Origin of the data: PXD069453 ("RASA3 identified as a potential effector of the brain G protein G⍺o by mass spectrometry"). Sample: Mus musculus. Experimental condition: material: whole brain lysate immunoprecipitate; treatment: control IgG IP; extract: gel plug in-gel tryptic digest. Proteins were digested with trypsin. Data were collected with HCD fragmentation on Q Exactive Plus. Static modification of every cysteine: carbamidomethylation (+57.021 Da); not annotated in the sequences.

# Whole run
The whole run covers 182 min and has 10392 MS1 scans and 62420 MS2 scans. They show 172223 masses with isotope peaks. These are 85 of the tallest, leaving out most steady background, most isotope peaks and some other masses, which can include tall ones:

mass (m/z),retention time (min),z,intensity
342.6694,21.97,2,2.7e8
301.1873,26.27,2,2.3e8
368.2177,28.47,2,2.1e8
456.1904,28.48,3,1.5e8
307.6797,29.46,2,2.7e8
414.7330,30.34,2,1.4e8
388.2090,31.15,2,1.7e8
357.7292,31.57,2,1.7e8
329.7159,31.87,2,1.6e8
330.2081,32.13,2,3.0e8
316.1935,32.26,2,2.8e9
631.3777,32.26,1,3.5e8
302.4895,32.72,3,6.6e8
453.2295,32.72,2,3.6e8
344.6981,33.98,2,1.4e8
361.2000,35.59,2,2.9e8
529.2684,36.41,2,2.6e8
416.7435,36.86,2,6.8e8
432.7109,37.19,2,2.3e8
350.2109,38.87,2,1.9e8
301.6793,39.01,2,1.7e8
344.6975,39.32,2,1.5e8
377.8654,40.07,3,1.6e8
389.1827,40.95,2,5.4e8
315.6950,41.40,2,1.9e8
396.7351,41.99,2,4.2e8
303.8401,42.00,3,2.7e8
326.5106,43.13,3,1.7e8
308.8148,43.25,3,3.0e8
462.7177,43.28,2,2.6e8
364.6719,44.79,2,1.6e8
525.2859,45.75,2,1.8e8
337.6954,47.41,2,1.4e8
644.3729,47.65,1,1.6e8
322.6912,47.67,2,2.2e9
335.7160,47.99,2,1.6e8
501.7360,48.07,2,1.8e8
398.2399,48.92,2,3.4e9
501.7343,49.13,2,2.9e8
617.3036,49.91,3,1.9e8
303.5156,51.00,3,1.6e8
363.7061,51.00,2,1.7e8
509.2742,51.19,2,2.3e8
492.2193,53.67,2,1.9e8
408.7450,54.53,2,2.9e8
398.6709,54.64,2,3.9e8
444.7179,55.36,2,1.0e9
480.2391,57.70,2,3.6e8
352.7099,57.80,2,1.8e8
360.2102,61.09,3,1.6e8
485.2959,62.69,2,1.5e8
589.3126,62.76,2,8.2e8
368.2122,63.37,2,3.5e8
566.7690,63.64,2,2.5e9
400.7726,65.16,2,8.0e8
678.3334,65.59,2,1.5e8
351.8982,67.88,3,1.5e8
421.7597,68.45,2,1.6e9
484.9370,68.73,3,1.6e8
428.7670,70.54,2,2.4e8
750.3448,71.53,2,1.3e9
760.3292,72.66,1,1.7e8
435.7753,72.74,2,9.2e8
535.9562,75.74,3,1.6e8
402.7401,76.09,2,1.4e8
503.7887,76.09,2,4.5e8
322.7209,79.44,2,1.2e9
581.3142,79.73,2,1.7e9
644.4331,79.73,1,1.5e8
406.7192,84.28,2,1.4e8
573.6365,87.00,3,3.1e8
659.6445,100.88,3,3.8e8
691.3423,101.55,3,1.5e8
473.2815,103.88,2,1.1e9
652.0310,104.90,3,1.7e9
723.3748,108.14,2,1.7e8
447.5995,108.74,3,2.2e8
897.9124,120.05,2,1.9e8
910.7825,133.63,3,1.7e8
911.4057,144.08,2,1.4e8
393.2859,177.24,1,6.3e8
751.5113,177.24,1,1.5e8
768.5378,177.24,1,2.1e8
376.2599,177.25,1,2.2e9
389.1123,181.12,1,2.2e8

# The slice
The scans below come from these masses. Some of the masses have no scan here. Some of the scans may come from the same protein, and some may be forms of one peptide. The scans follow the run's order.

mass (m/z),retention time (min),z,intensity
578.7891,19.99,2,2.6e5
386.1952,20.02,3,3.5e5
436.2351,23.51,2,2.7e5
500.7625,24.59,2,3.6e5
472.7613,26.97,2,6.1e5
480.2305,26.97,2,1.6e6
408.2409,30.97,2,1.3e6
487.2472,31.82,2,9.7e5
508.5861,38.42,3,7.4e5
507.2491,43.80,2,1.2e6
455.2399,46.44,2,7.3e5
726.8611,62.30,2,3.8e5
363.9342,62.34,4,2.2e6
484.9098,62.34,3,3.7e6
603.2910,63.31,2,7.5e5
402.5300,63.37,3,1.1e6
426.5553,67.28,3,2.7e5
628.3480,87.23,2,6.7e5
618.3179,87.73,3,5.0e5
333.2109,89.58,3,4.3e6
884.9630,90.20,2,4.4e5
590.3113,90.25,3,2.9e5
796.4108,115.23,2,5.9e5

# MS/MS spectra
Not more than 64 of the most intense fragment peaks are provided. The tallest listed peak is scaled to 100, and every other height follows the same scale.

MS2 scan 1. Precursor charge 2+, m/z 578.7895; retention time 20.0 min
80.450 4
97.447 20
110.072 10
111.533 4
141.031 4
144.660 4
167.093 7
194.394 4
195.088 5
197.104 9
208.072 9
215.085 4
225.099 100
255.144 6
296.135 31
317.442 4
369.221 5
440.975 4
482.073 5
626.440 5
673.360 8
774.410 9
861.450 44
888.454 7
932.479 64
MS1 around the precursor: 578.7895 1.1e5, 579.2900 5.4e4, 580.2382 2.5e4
Match: SHASTATQTPR
Certainty: 90%
Other possibilities: -
Labelled peaks: {"673.360": "y(6)", "774.410": "y(7)", "861.450": "y(8)", "932.479": "y(9)", "225.099": "b(2)", "296.135": "b(3)", "255.144": "y(2)-17", "197.104": "a(2)", "110.072": "immonium H"}

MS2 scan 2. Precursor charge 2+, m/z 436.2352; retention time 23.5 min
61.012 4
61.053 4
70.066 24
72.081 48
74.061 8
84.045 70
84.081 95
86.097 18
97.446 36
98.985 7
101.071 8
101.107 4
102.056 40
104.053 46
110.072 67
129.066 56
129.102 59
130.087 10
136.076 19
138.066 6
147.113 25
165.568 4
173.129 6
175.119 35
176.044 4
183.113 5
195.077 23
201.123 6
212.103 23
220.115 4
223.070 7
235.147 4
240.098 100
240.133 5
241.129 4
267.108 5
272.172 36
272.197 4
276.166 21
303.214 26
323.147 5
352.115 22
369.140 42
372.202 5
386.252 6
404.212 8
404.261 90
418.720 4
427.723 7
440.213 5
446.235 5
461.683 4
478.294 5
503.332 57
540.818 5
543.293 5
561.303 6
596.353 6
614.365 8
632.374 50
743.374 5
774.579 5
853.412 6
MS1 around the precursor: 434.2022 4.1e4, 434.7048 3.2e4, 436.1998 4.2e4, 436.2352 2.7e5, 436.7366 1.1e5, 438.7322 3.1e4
Match: (pyro)-QQEVTRK
Certainty: 99%
Other possibilities: -
Labelled peaks: {"147.113": "y(1)", "303.214": "y(2)", "404.261": "y(3)", "503.332": "y(4)", "632.374": "y(5)", "240.098": "b(2)", "369.140": "b(3)", "129.102": "y(1)-18", "130.087": "y(1)-17", "386.252": "y(3)-18", "614.365": "y(5)-18", "372.202": "y(6)-17^2", "223.070": "b(2)-17", "352.115": "b(3)-17", "84.045": "a(1)", "212.103": "a(2)", "427.723": "p-17^2", "173.129": "int VT-28", "183.113": "int VT-18", "201.123": "int VT", "72.081": "immonium V", "74.061": "immonium T", "84.081": "immonium K-17", "101.071": "immonium Q", "101.107": "immonium K", "102.056": "immonium E"}

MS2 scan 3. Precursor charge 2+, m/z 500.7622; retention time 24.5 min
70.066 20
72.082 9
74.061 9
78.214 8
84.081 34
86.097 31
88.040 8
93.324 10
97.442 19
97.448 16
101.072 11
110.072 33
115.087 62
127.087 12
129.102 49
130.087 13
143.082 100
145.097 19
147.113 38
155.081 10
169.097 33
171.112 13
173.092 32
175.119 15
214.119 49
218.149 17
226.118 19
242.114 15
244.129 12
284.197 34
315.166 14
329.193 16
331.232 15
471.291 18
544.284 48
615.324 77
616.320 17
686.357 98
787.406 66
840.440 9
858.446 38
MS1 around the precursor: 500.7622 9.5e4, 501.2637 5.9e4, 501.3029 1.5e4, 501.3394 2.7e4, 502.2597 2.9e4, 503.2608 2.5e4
Match: AAATAANTGPR
Certainty: 99%
Other possibilities: -
Labelled peaks: {"175.119": "y(1)", "329.193": "y(3)", "544.284": "y(5)", "615.324": "y(6)", "686.357": "y(7)", "787.406": "y(8)", "858.446": "y(9)", "143.082": "b(2)", "214.119": "b(3)", "315.166": "b(4)", "840.440": "y(9)-18", "115.087": "a(2)", "127.087": "int GP-28", "145.097": "int AT-28", "155.081": "int GP", "173.092": "int AT", "226.118": "int AAT-18", "244.129": "int AAT", "70.066": "immonium P", "74.061": "immonium T"}

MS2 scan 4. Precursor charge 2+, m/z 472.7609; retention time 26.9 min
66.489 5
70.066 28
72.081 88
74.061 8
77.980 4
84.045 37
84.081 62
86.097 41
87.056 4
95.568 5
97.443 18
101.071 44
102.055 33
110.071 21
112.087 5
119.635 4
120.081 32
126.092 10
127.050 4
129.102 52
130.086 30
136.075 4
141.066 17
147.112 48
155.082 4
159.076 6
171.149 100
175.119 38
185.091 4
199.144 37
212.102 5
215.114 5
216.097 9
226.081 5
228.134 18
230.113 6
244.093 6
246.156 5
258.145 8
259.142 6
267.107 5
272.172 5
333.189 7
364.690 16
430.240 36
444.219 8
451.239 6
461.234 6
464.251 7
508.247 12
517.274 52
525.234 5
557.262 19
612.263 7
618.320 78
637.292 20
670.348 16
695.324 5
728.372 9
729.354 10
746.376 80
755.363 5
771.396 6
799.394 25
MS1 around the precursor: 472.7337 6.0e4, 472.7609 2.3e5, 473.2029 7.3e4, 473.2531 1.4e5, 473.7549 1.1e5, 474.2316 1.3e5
Match: VVQTSPSAR
Certainty: 99%
Other possibilities: -
Labelled peaks: {"175.119": "y(1)", "246.156": "y(2)", "333.189": "y(3)", "430.240": "y(4)", "517.274": "y(5)", "259.142": "y(5)^2", "618.320": "y(6)", "746.376": "y(7)", "199.144": "b(2)", "728.372": "y(7)-18", "729.354": "y(7)-17", "364.690": "y(7)-18^2", "171.149": "a(2)", "464.251": "p-17^2", "141.066": "int SA-18", "159.076": "int SA", "185.091": "int SP", "212.102": "int QT-18", "228.134": "int VQ", "230.113": "int QT", "70.066": "immonium P", "72.081": "immonium V", "74.061": "immonium T", "84.045": "immonium Q-17", "101.071": "immonium Q", "112.087": "immonium R-17"}

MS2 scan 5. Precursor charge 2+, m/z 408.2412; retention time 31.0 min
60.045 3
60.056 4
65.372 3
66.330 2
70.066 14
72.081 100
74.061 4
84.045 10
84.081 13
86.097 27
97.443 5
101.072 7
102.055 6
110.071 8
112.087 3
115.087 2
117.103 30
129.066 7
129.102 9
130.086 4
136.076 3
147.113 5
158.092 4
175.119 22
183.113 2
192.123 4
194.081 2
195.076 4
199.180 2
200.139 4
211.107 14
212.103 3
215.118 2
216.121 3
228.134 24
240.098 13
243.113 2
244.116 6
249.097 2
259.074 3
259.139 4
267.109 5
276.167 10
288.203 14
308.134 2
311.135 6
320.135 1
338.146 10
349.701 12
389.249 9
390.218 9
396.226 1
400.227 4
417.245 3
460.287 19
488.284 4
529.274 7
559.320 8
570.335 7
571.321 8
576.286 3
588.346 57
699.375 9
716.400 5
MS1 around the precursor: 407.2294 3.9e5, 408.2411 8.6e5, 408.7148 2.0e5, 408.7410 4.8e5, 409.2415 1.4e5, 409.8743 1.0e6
Match: VQQALTR
Certainty: 99%
Other possibilities: -
Labelled peaks: {"175.119": "y(1)", "276.167": "y(2)", "389.249": "y(3)", "460.287": "y(4)", "588.346": "y(5)", "716.400": "y(6)", "228.134": "b(2)", "158.092": "y(1)-17", "259.139": "y(2)-17", "570.335": "y(5)-18", "571.321": "y(5)-17", "699.375": "y(6)-17", "349.701": "y(6)-18^2", "211.107": "b(2)-17", "200.139": "a(2)", "72.081": "immonium V", "74.061": "immonium T", "84.045": "immonium Q-17", "86.097": "immonium L/I", "101.072": "immonium Q", "112.087": "immonium R-17"}

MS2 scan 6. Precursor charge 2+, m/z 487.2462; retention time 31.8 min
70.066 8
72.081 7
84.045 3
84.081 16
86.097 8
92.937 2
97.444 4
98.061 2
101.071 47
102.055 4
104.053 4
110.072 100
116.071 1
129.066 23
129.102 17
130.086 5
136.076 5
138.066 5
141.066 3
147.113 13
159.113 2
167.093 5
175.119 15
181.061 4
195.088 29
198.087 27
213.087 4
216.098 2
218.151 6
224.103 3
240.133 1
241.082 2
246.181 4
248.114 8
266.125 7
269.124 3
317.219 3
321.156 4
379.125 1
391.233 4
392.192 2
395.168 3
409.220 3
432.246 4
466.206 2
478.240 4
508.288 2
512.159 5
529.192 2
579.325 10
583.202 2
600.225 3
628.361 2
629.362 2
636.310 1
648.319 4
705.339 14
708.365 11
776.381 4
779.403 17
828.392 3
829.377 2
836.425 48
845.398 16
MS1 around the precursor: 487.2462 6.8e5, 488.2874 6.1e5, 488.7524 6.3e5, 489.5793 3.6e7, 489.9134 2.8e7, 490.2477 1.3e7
Match: HGAEAVAYR
Certainty: 99%
Other possibilities: -
Labelled peaks: {"175.119": "y(1)", "409.220": "y(3)", "508.288": "y(4)", "579.325": "y(5)", "708.365": "y(6)", "779.403": "y(7)", "836.425": "y(8)", "195.088": "b(2)", "266.125": "b(3)", "395.168": "b(4)", "198.087": "b(4)^2", "466.206": "b(5)", "636.310": "b(7)", "321.156": "y(2)-17", "392.192": "y(3)-17", "248.114": "b(3)-18", "167.093": "a(2)", "478.240": "p-18^2", "101.071": "int GA-28", "129.066": "int GA", "72.081": "immonium V", "84.045": "immonium E-18", "102.055": "immonium E", "110.072": "immonium H", "136.076": "immonium Y"}

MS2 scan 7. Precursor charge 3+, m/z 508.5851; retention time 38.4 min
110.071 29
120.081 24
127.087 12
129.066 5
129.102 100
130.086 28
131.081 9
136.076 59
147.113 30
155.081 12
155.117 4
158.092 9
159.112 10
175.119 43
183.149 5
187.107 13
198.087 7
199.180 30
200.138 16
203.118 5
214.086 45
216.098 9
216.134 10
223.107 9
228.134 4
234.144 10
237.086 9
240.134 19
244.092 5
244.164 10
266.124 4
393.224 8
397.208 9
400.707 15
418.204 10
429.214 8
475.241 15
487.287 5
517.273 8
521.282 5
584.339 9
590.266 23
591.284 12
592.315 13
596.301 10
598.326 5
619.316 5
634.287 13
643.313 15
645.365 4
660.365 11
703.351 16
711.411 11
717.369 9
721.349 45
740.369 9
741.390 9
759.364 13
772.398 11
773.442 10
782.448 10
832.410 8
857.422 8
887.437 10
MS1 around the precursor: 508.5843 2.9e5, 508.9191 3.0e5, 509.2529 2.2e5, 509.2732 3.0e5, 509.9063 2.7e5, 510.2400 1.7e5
Match: EKLEHQYAQSYK
Certainty: 90%
Other possibilities: -
Labelled peaks: {"147.113": "y(1)", "397.208": "y(3)", "596.301": "y(5)", "759.364": "y(6)", "887.437": "y(7)", "129.102": "y(1)-18", "130.086": "y(1)-17", "240.134": "b(2)-18", "619.316": "b(5)-18", "110.071": "immonium H", "136.076": "immonium Y"}

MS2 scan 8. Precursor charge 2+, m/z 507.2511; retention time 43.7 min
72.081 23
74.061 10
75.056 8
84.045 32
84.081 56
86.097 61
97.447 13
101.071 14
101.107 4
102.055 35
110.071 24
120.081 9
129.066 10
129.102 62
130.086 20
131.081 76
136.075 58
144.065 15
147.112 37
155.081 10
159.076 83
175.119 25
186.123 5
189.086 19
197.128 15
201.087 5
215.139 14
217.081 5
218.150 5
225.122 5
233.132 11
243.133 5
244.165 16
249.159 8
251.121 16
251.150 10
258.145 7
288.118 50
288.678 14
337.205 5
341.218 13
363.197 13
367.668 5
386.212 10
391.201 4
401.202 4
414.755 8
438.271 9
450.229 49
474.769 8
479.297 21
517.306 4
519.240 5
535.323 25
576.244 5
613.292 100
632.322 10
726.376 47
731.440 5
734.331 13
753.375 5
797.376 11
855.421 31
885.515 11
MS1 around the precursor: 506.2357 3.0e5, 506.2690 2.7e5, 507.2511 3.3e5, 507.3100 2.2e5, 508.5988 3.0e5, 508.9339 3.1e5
Match: SAELYSTSR
Certainty: 99%
Other possibilities: -
Labelled peaks: {"175.119": "y(1)", "363.197": "y(3)", "450.229": "y(4)", "613.292": "y(5)", "726.376": "y(6)", "855.421": "y(7)", "159.076": "b(2)", "288.118": "b(3)", "401.202": "b(4)", "734.331": "b(7)-18", "131.081": "a(2)", "189.086": "int ST", "201.087": "int AE", "215.139": "int EL-28", "225.122": "int EL-18", "243.133": "int EL", "74.061": "immonium T", "84.045": "immonium E-18", "86.097": "immonium L/I", "102.055": "immonium E", "136.075": "immonium Y"}

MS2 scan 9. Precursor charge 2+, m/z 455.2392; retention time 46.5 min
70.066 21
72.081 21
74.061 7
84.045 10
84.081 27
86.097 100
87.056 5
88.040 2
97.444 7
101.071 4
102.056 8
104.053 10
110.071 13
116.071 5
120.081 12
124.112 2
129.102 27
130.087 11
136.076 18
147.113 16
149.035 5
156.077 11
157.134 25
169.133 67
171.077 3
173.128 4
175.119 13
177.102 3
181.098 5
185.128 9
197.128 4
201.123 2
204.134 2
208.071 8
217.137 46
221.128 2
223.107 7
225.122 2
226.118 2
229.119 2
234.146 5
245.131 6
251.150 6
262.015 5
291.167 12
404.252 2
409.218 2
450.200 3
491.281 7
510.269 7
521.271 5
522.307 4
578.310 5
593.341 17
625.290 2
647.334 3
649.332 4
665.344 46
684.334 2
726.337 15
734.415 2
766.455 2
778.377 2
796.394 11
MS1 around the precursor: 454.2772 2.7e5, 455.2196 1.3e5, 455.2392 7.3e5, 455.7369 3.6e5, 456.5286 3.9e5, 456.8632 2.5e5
Match: LMSSSLGSK
Certainty: 99%
Other possibilities: -
Labelled peaks: {"147.113": "y(1)", "234.146": "y(2)", "291.167": "y(3)", "404.252": "y(4)", "491.281": "y(5)", "578.310": "y(6)", "665.344": "y(7)", "796.394": "y(8)", "245.131": "b(2)", "129.102": "y(1)-18", "130.087": "y(1)-17", "647.334": "y(7)-18", "778.377": "y(8)-18", "217.137": "a(2)", "84.081": "immonium K-17", "86.097": "immonium L/I", "104.053": "immonium M"}

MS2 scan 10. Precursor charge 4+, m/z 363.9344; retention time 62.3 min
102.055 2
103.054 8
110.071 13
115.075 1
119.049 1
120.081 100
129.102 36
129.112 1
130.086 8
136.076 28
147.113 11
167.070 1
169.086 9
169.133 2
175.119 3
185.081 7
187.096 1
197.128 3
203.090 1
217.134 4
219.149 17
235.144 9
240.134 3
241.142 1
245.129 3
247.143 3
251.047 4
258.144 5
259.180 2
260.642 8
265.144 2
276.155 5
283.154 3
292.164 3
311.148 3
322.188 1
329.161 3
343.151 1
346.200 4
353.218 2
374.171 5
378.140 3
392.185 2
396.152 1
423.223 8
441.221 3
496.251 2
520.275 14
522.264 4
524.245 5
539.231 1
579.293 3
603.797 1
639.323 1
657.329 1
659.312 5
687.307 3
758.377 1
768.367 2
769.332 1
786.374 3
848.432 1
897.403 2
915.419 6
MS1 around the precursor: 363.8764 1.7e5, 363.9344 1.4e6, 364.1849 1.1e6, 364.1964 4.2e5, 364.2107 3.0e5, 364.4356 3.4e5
Match: FVYKEEHPFEK
Certainty: 99%
Other possibilities: -
Labelled peaks: {"147.113": "y(1)", "276.155": "y(2)", "423.223": "y(3)", "520.275": "y(4)", "260.642": "y(4)^2", "657.329": "y(5)", "786.374": "y(6)", "915.419": "y(7)", "522.264": "y(8)^2", "603.797": "y(9)^2", "247.143": "b(2)", "129.102": "y(1)-18", "130.086": "y(1)-17", "258.144": "y(2)-18", "639.323": "y(5)-18", "768.367": "y(6)-18", "897.403": "y(7)-18", "219.149": "a(2)", "217.134": "int PF-28", "245.129": "int PF", "292.164": "int YK", "374.171": "int PFE", "378.140": "int EEH-18", "396.152": "int EEH", "524.245": "int KEEH", "102.055": "immonium E", "110.071": "immonium H", "120.081": "immonium F", "136.076": "immonium Y"}

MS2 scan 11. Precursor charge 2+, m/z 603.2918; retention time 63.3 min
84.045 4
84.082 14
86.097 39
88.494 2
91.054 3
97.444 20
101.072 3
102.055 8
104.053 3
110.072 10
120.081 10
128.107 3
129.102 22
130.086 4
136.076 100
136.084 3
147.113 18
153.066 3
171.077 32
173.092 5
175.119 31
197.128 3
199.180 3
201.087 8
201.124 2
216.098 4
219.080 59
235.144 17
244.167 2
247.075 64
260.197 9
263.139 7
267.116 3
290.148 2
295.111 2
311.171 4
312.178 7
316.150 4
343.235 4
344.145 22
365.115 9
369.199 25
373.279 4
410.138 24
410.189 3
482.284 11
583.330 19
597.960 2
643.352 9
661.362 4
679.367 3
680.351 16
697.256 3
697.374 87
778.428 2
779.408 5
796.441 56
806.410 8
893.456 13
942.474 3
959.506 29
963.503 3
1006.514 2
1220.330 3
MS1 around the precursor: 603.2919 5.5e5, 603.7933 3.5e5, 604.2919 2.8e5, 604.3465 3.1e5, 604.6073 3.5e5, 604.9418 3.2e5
Match: DMYVNTIGHR
Certainty: 99%
Other possibilities: -
Labelled peaks: {"175.119": "y(1)", "312.178": "y(2)", "369.199": "y(3)", "482.284": "y(4)", "583.330": "y(5)", "697.374": "y(6)", "796.441": "y(7)", "959.506": "y(8)", "247.075": "b(2)", "410.138": "b(3)", "679.367": "y(6)-18", "680.351": "y(6)-17", "778.428": "y(7)-18", "779.408": "y(7)-17", "942.474": "y(8)-17", "219.080": "a(2)", "216.098": "int NT", "235.144": "int YV-28", "263.139": "int YV", "267.116": "int MY-28", "295.111": "int MY", "86.097": "immonium L/I", "104.053": "immonium M", "110.072": "immonium H", "136.076": "immonium Y"}

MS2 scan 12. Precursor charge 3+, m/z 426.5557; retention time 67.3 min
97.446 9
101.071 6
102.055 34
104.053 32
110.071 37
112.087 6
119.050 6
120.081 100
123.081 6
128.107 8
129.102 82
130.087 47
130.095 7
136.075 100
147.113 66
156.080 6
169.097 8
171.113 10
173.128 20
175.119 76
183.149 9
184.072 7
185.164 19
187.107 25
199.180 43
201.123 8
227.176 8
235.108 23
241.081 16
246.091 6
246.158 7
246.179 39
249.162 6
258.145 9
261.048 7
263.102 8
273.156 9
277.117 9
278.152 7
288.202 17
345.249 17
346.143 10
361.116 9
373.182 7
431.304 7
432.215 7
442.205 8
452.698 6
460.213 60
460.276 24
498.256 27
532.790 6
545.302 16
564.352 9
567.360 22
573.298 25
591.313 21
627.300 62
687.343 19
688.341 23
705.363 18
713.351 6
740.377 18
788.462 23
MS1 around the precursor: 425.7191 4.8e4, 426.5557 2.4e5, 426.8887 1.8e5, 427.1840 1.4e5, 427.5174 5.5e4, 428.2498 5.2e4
Match: SRESLNMDVVK
Certainty: 99%
Other possibilities: -
Labelled peaks: {"147.113": "y(1)", "246.179": "y(2)", "345.249": "y(3)", "173.128": "y(3)^2", "460.276": "y(4)", "591.313": "y(5)", "705.363": "y(6)", "373.182": "b(3)", "460.213": "b(4)", "573.298": "b(5)", "687.343": "b(6)", "129.102": "y(1)-18", "130.087": "y(1)-17", "442.205": "b(4)-18", "545.302": "a(5)", "346.143": "int MDV", "361.116": "int NMD", "102.055": "immonium E", "104.053": "immonium M", "112.087": "immonium R-17"}

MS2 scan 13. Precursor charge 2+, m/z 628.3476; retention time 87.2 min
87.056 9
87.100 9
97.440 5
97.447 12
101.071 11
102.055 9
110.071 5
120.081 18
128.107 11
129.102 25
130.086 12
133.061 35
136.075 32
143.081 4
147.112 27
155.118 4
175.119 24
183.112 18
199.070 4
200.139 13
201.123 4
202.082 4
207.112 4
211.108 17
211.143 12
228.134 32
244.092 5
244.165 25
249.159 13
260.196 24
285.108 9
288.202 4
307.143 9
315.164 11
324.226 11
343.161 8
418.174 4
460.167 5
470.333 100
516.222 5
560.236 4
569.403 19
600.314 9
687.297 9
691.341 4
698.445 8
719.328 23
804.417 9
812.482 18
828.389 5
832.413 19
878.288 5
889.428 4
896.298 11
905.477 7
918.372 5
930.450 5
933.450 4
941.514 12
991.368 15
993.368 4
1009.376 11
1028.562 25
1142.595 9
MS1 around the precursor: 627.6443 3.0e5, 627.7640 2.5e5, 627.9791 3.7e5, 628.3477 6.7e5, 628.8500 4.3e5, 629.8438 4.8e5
Match: INSENEVPILK
Certainty: 99%
Other possibilities: -
Labelled peaks: {"147.112": "y(1)", "260.196": "y(2)", "470.333": "y(4)", "569.403": "y(5)", "698.445": "y(6)", "812.482": "y(7)", "941.514": "y(8)", "1028.562": "y(9)", "1142.595": "y(10)", "228.134": "b(2)", "315.164": "b(3)", "687.297": "b(6)", "129.102": "y(1)-18", "130.086": "y(1)-17", "211.108": "b(2)-17", "200.139": "a(2)", "202.082": "int NS", "211.143": "int PI", "244.092": "int EN", "324.226": "int PIL", "343.161": "int NEV", "460.167": "int SENE", "87.056": "immonium N", "102.055": "immonium E"}

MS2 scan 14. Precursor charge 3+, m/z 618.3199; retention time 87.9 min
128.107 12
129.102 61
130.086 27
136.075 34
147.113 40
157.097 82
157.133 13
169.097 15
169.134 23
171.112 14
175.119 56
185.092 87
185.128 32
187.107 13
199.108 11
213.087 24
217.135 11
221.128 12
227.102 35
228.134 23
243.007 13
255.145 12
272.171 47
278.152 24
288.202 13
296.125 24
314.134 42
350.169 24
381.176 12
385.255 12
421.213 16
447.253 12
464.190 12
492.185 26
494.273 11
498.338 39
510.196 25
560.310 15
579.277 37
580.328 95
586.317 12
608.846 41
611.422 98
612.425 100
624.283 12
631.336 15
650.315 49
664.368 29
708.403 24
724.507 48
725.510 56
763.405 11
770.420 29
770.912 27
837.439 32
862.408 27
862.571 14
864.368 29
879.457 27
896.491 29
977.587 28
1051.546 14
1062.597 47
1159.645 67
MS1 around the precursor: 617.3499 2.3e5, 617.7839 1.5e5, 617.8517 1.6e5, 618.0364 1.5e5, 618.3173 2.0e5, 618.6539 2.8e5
Match: SPEPDPAPPKETLTFAR
Certainty: 99%
Other possibilities: -
Labelled peaks: {"175.119": "y(1)", "494.273": "y(4)", "708.403": "y(6)", "837.439": "y(7)", "1062.597": "y(9)", "1159.645": "y(10)", "580.328": "y(10)^2", "664.368": "y(12)^2", "770.420": "y(14)^2", "185.092": "b(2)", "314.134": "b(3)", "296.125": "b(3)-18", "157.097": "a(2)", "381.176": "int PDPA"}

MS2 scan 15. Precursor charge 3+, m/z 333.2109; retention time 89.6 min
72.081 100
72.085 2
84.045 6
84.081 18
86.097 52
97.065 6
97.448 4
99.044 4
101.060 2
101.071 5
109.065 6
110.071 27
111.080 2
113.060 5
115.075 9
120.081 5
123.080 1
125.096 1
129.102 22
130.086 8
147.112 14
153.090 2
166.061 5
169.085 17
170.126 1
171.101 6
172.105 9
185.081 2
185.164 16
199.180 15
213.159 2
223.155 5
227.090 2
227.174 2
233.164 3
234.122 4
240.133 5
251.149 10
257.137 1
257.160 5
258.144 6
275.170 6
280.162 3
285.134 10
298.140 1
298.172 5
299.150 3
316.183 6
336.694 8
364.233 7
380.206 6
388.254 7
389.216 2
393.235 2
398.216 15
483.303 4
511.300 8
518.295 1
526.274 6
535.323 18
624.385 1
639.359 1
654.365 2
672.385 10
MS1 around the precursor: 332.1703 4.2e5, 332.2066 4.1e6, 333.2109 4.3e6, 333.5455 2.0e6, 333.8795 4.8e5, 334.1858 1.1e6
Match: VLLHFIQK
Certainty: 99%
Other possibilities: -
Labelled peaks: {"147.112": "y(1)", "275.170": "y(2)", "388.254": "y(3)", "535.323": "y(4)", "672.385": "y(5)", "336.694": "y(5)^2", "393.235": "y(6)^2", "213.159": "b(2)", "129.102": "y(1)-18", "130.086": "y(1)-17", "257.160": "y(2)-18", "258.144": "y(2)-17", "518.295": "y(4)-17", "185.164": "a(2)", "199.180": "int LL-28", "223.155": "int LH-28", "227.174": "int LL", "251.149": "int LH", "257.137": "int HF-28", "285.134": "int HF", "364.233": "int LLH", "389.216": "int FIQ", "398.216": "int LHF", "511.300": "int LLHF", "526.274": "int HFIQ", "72.081": "immonium V", "84.045": "immonium Q-17", "84.081": "immonium K-17", "86.097": "immonium L/I", "101.071": "immonium Q", "110.071": "immonium H", "120.081": "immonium F"}

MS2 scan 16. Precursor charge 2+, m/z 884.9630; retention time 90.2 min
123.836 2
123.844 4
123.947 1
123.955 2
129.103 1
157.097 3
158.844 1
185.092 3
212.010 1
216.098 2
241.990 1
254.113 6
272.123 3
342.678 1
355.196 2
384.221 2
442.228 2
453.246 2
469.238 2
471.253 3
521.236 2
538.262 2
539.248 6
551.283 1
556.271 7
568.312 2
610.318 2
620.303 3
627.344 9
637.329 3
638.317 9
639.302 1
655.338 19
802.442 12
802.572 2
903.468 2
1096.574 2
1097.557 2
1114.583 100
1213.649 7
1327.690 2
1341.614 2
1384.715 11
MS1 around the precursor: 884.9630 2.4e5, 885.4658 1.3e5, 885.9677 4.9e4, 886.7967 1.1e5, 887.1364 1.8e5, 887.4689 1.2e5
Match: SPSLGNVPNTPASTISAR
Certainty: 90%
Other possibilities: -
Labelled peaks: {"802.442": "y(8)", "1114.583": "y(11)", "1213.649": "y(12)", "1327.690": "y(13)", "1384.715": "y(14)", "185.092": "b(2)", "272.123": "b(3)", "442.228": "b(5)", "556.271": "b(6)", "655.338": "b(7)", "1096.574": "y(11)-18", "1097.557": "y(11)-17", "254.113": "b(3)-18", "538.262": "b(6)-18", "539.248": "b(6)-17", "637.329": "b(7)-18", "638.317": "b(7)-17", "157.097": "a(2)", "627.344": "a(7)", "216.098": "int NT", "355.196": "int PSLG", "384.221": "int LGNV", "469.238": "int PSLGN"}

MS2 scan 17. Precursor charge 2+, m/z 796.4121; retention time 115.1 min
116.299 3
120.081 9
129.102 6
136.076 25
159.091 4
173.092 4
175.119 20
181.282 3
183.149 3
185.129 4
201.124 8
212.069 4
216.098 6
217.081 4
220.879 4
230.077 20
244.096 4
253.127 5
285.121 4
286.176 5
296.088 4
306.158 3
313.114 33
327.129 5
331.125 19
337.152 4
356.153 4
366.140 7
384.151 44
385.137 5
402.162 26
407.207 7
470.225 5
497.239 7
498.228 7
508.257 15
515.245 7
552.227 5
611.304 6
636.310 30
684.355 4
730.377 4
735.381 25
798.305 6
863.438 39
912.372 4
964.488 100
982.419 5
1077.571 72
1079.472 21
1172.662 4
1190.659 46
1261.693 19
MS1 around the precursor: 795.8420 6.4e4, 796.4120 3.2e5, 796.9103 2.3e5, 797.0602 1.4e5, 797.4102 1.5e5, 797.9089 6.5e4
Match: DNTALLTQVQTTMR
Certainty: 99%
Other possibilities: -
Labelled peaks: {"175.119": "y(1)", "306.158": "y(2)", "407.207": "y(3)", "508.257": "y(4)", "636.310": "y(5)", "735.381": "y(6)", "863.438": "y(7)", "964.488": "y(8)", "1077.571": "y(9)", "1190.659": "y(10)", "1261.693": "y(11)", "230.077": "b(2)", "331.125": "b(3)", "402.162": "b(4)", "515.245": "b(5)", "730.377": "y(13)-17^2", "212.069": "b(2)-18", "313.114": "b(3)-18", "384.151": "b(4)-18", "385.137": "b(4)-17", "497.239": "b(5)-18", "611.304": "b(6)-17", "173.092": "int TA", "185.129": "int AL", "216.098": "int NT", "286.176": "int TAL"}

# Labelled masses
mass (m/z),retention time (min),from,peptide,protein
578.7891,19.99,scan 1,SHASTATQTPR,Cep170b
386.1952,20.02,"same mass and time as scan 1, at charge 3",SHASTATQTPR,Cep170b
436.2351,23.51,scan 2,(pyro)-QQEVTRK,Ndel1
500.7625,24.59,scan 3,AAATAANTGPR,Cep170b
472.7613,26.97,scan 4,VVQTSPSAR,Cep170b
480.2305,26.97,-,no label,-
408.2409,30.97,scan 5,VQQALTR,Cep170b
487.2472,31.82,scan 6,HGAEAVAYR,Cep170b
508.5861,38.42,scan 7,EKLEHQYAQSYK,Ndel1
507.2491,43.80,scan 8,SAELYSTSR,Cep170b
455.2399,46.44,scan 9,LMSSSLGSK,Clasp1
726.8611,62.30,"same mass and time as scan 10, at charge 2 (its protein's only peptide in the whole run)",FVYKEEHPFEK,Gabarap (rests on one peptide)
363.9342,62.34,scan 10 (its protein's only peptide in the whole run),FVYKEEHPFEK,Gabarap (rests on one peptide)
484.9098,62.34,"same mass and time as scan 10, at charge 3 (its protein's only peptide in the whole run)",FVYKEEHPFEK,Gabarap (rests on one peptide)
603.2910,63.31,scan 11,DMYVNTIGHR,Eci1
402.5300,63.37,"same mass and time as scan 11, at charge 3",DMYVNTIGHR,Eci1
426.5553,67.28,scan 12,SRESLNMDVVK,Klc1
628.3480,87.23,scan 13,INSENEVPILK,Cep170b
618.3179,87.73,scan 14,SPEPDPAPPKETLTFAR,Cep170b
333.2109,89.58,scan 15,VLLHFIQK,Prxl2b
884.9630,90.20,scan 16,SPSLGNVPNTPASTISAR,Cep170b
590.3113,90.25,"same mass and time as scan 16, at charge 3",SPSLGNVPNTPASTISAR,Cep170b
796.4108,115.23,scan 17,DNTALLTQVQTTMR,Dctn2

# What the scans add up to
- Scans 1, 3, 4, 5, 6, 8, 13, 14 and 16: 9 peptides of Centrosomal protein of 170 kDa protein B (Cep170b, Q80U49). These scans cover residues 155-163, 815-823, 843-859, 1092-1098, 1186-1194, 1208-1218, 1264-1274, 1347-1364 and 1461-1471 of its 1574 residues.
- Scans 2 and 7: 2 peptides of Nuclear distribution protein nudE-like 1 (Ndel1, Q9ERR1). These scans cover residues 81-92 and 187-193 of its 345 residues.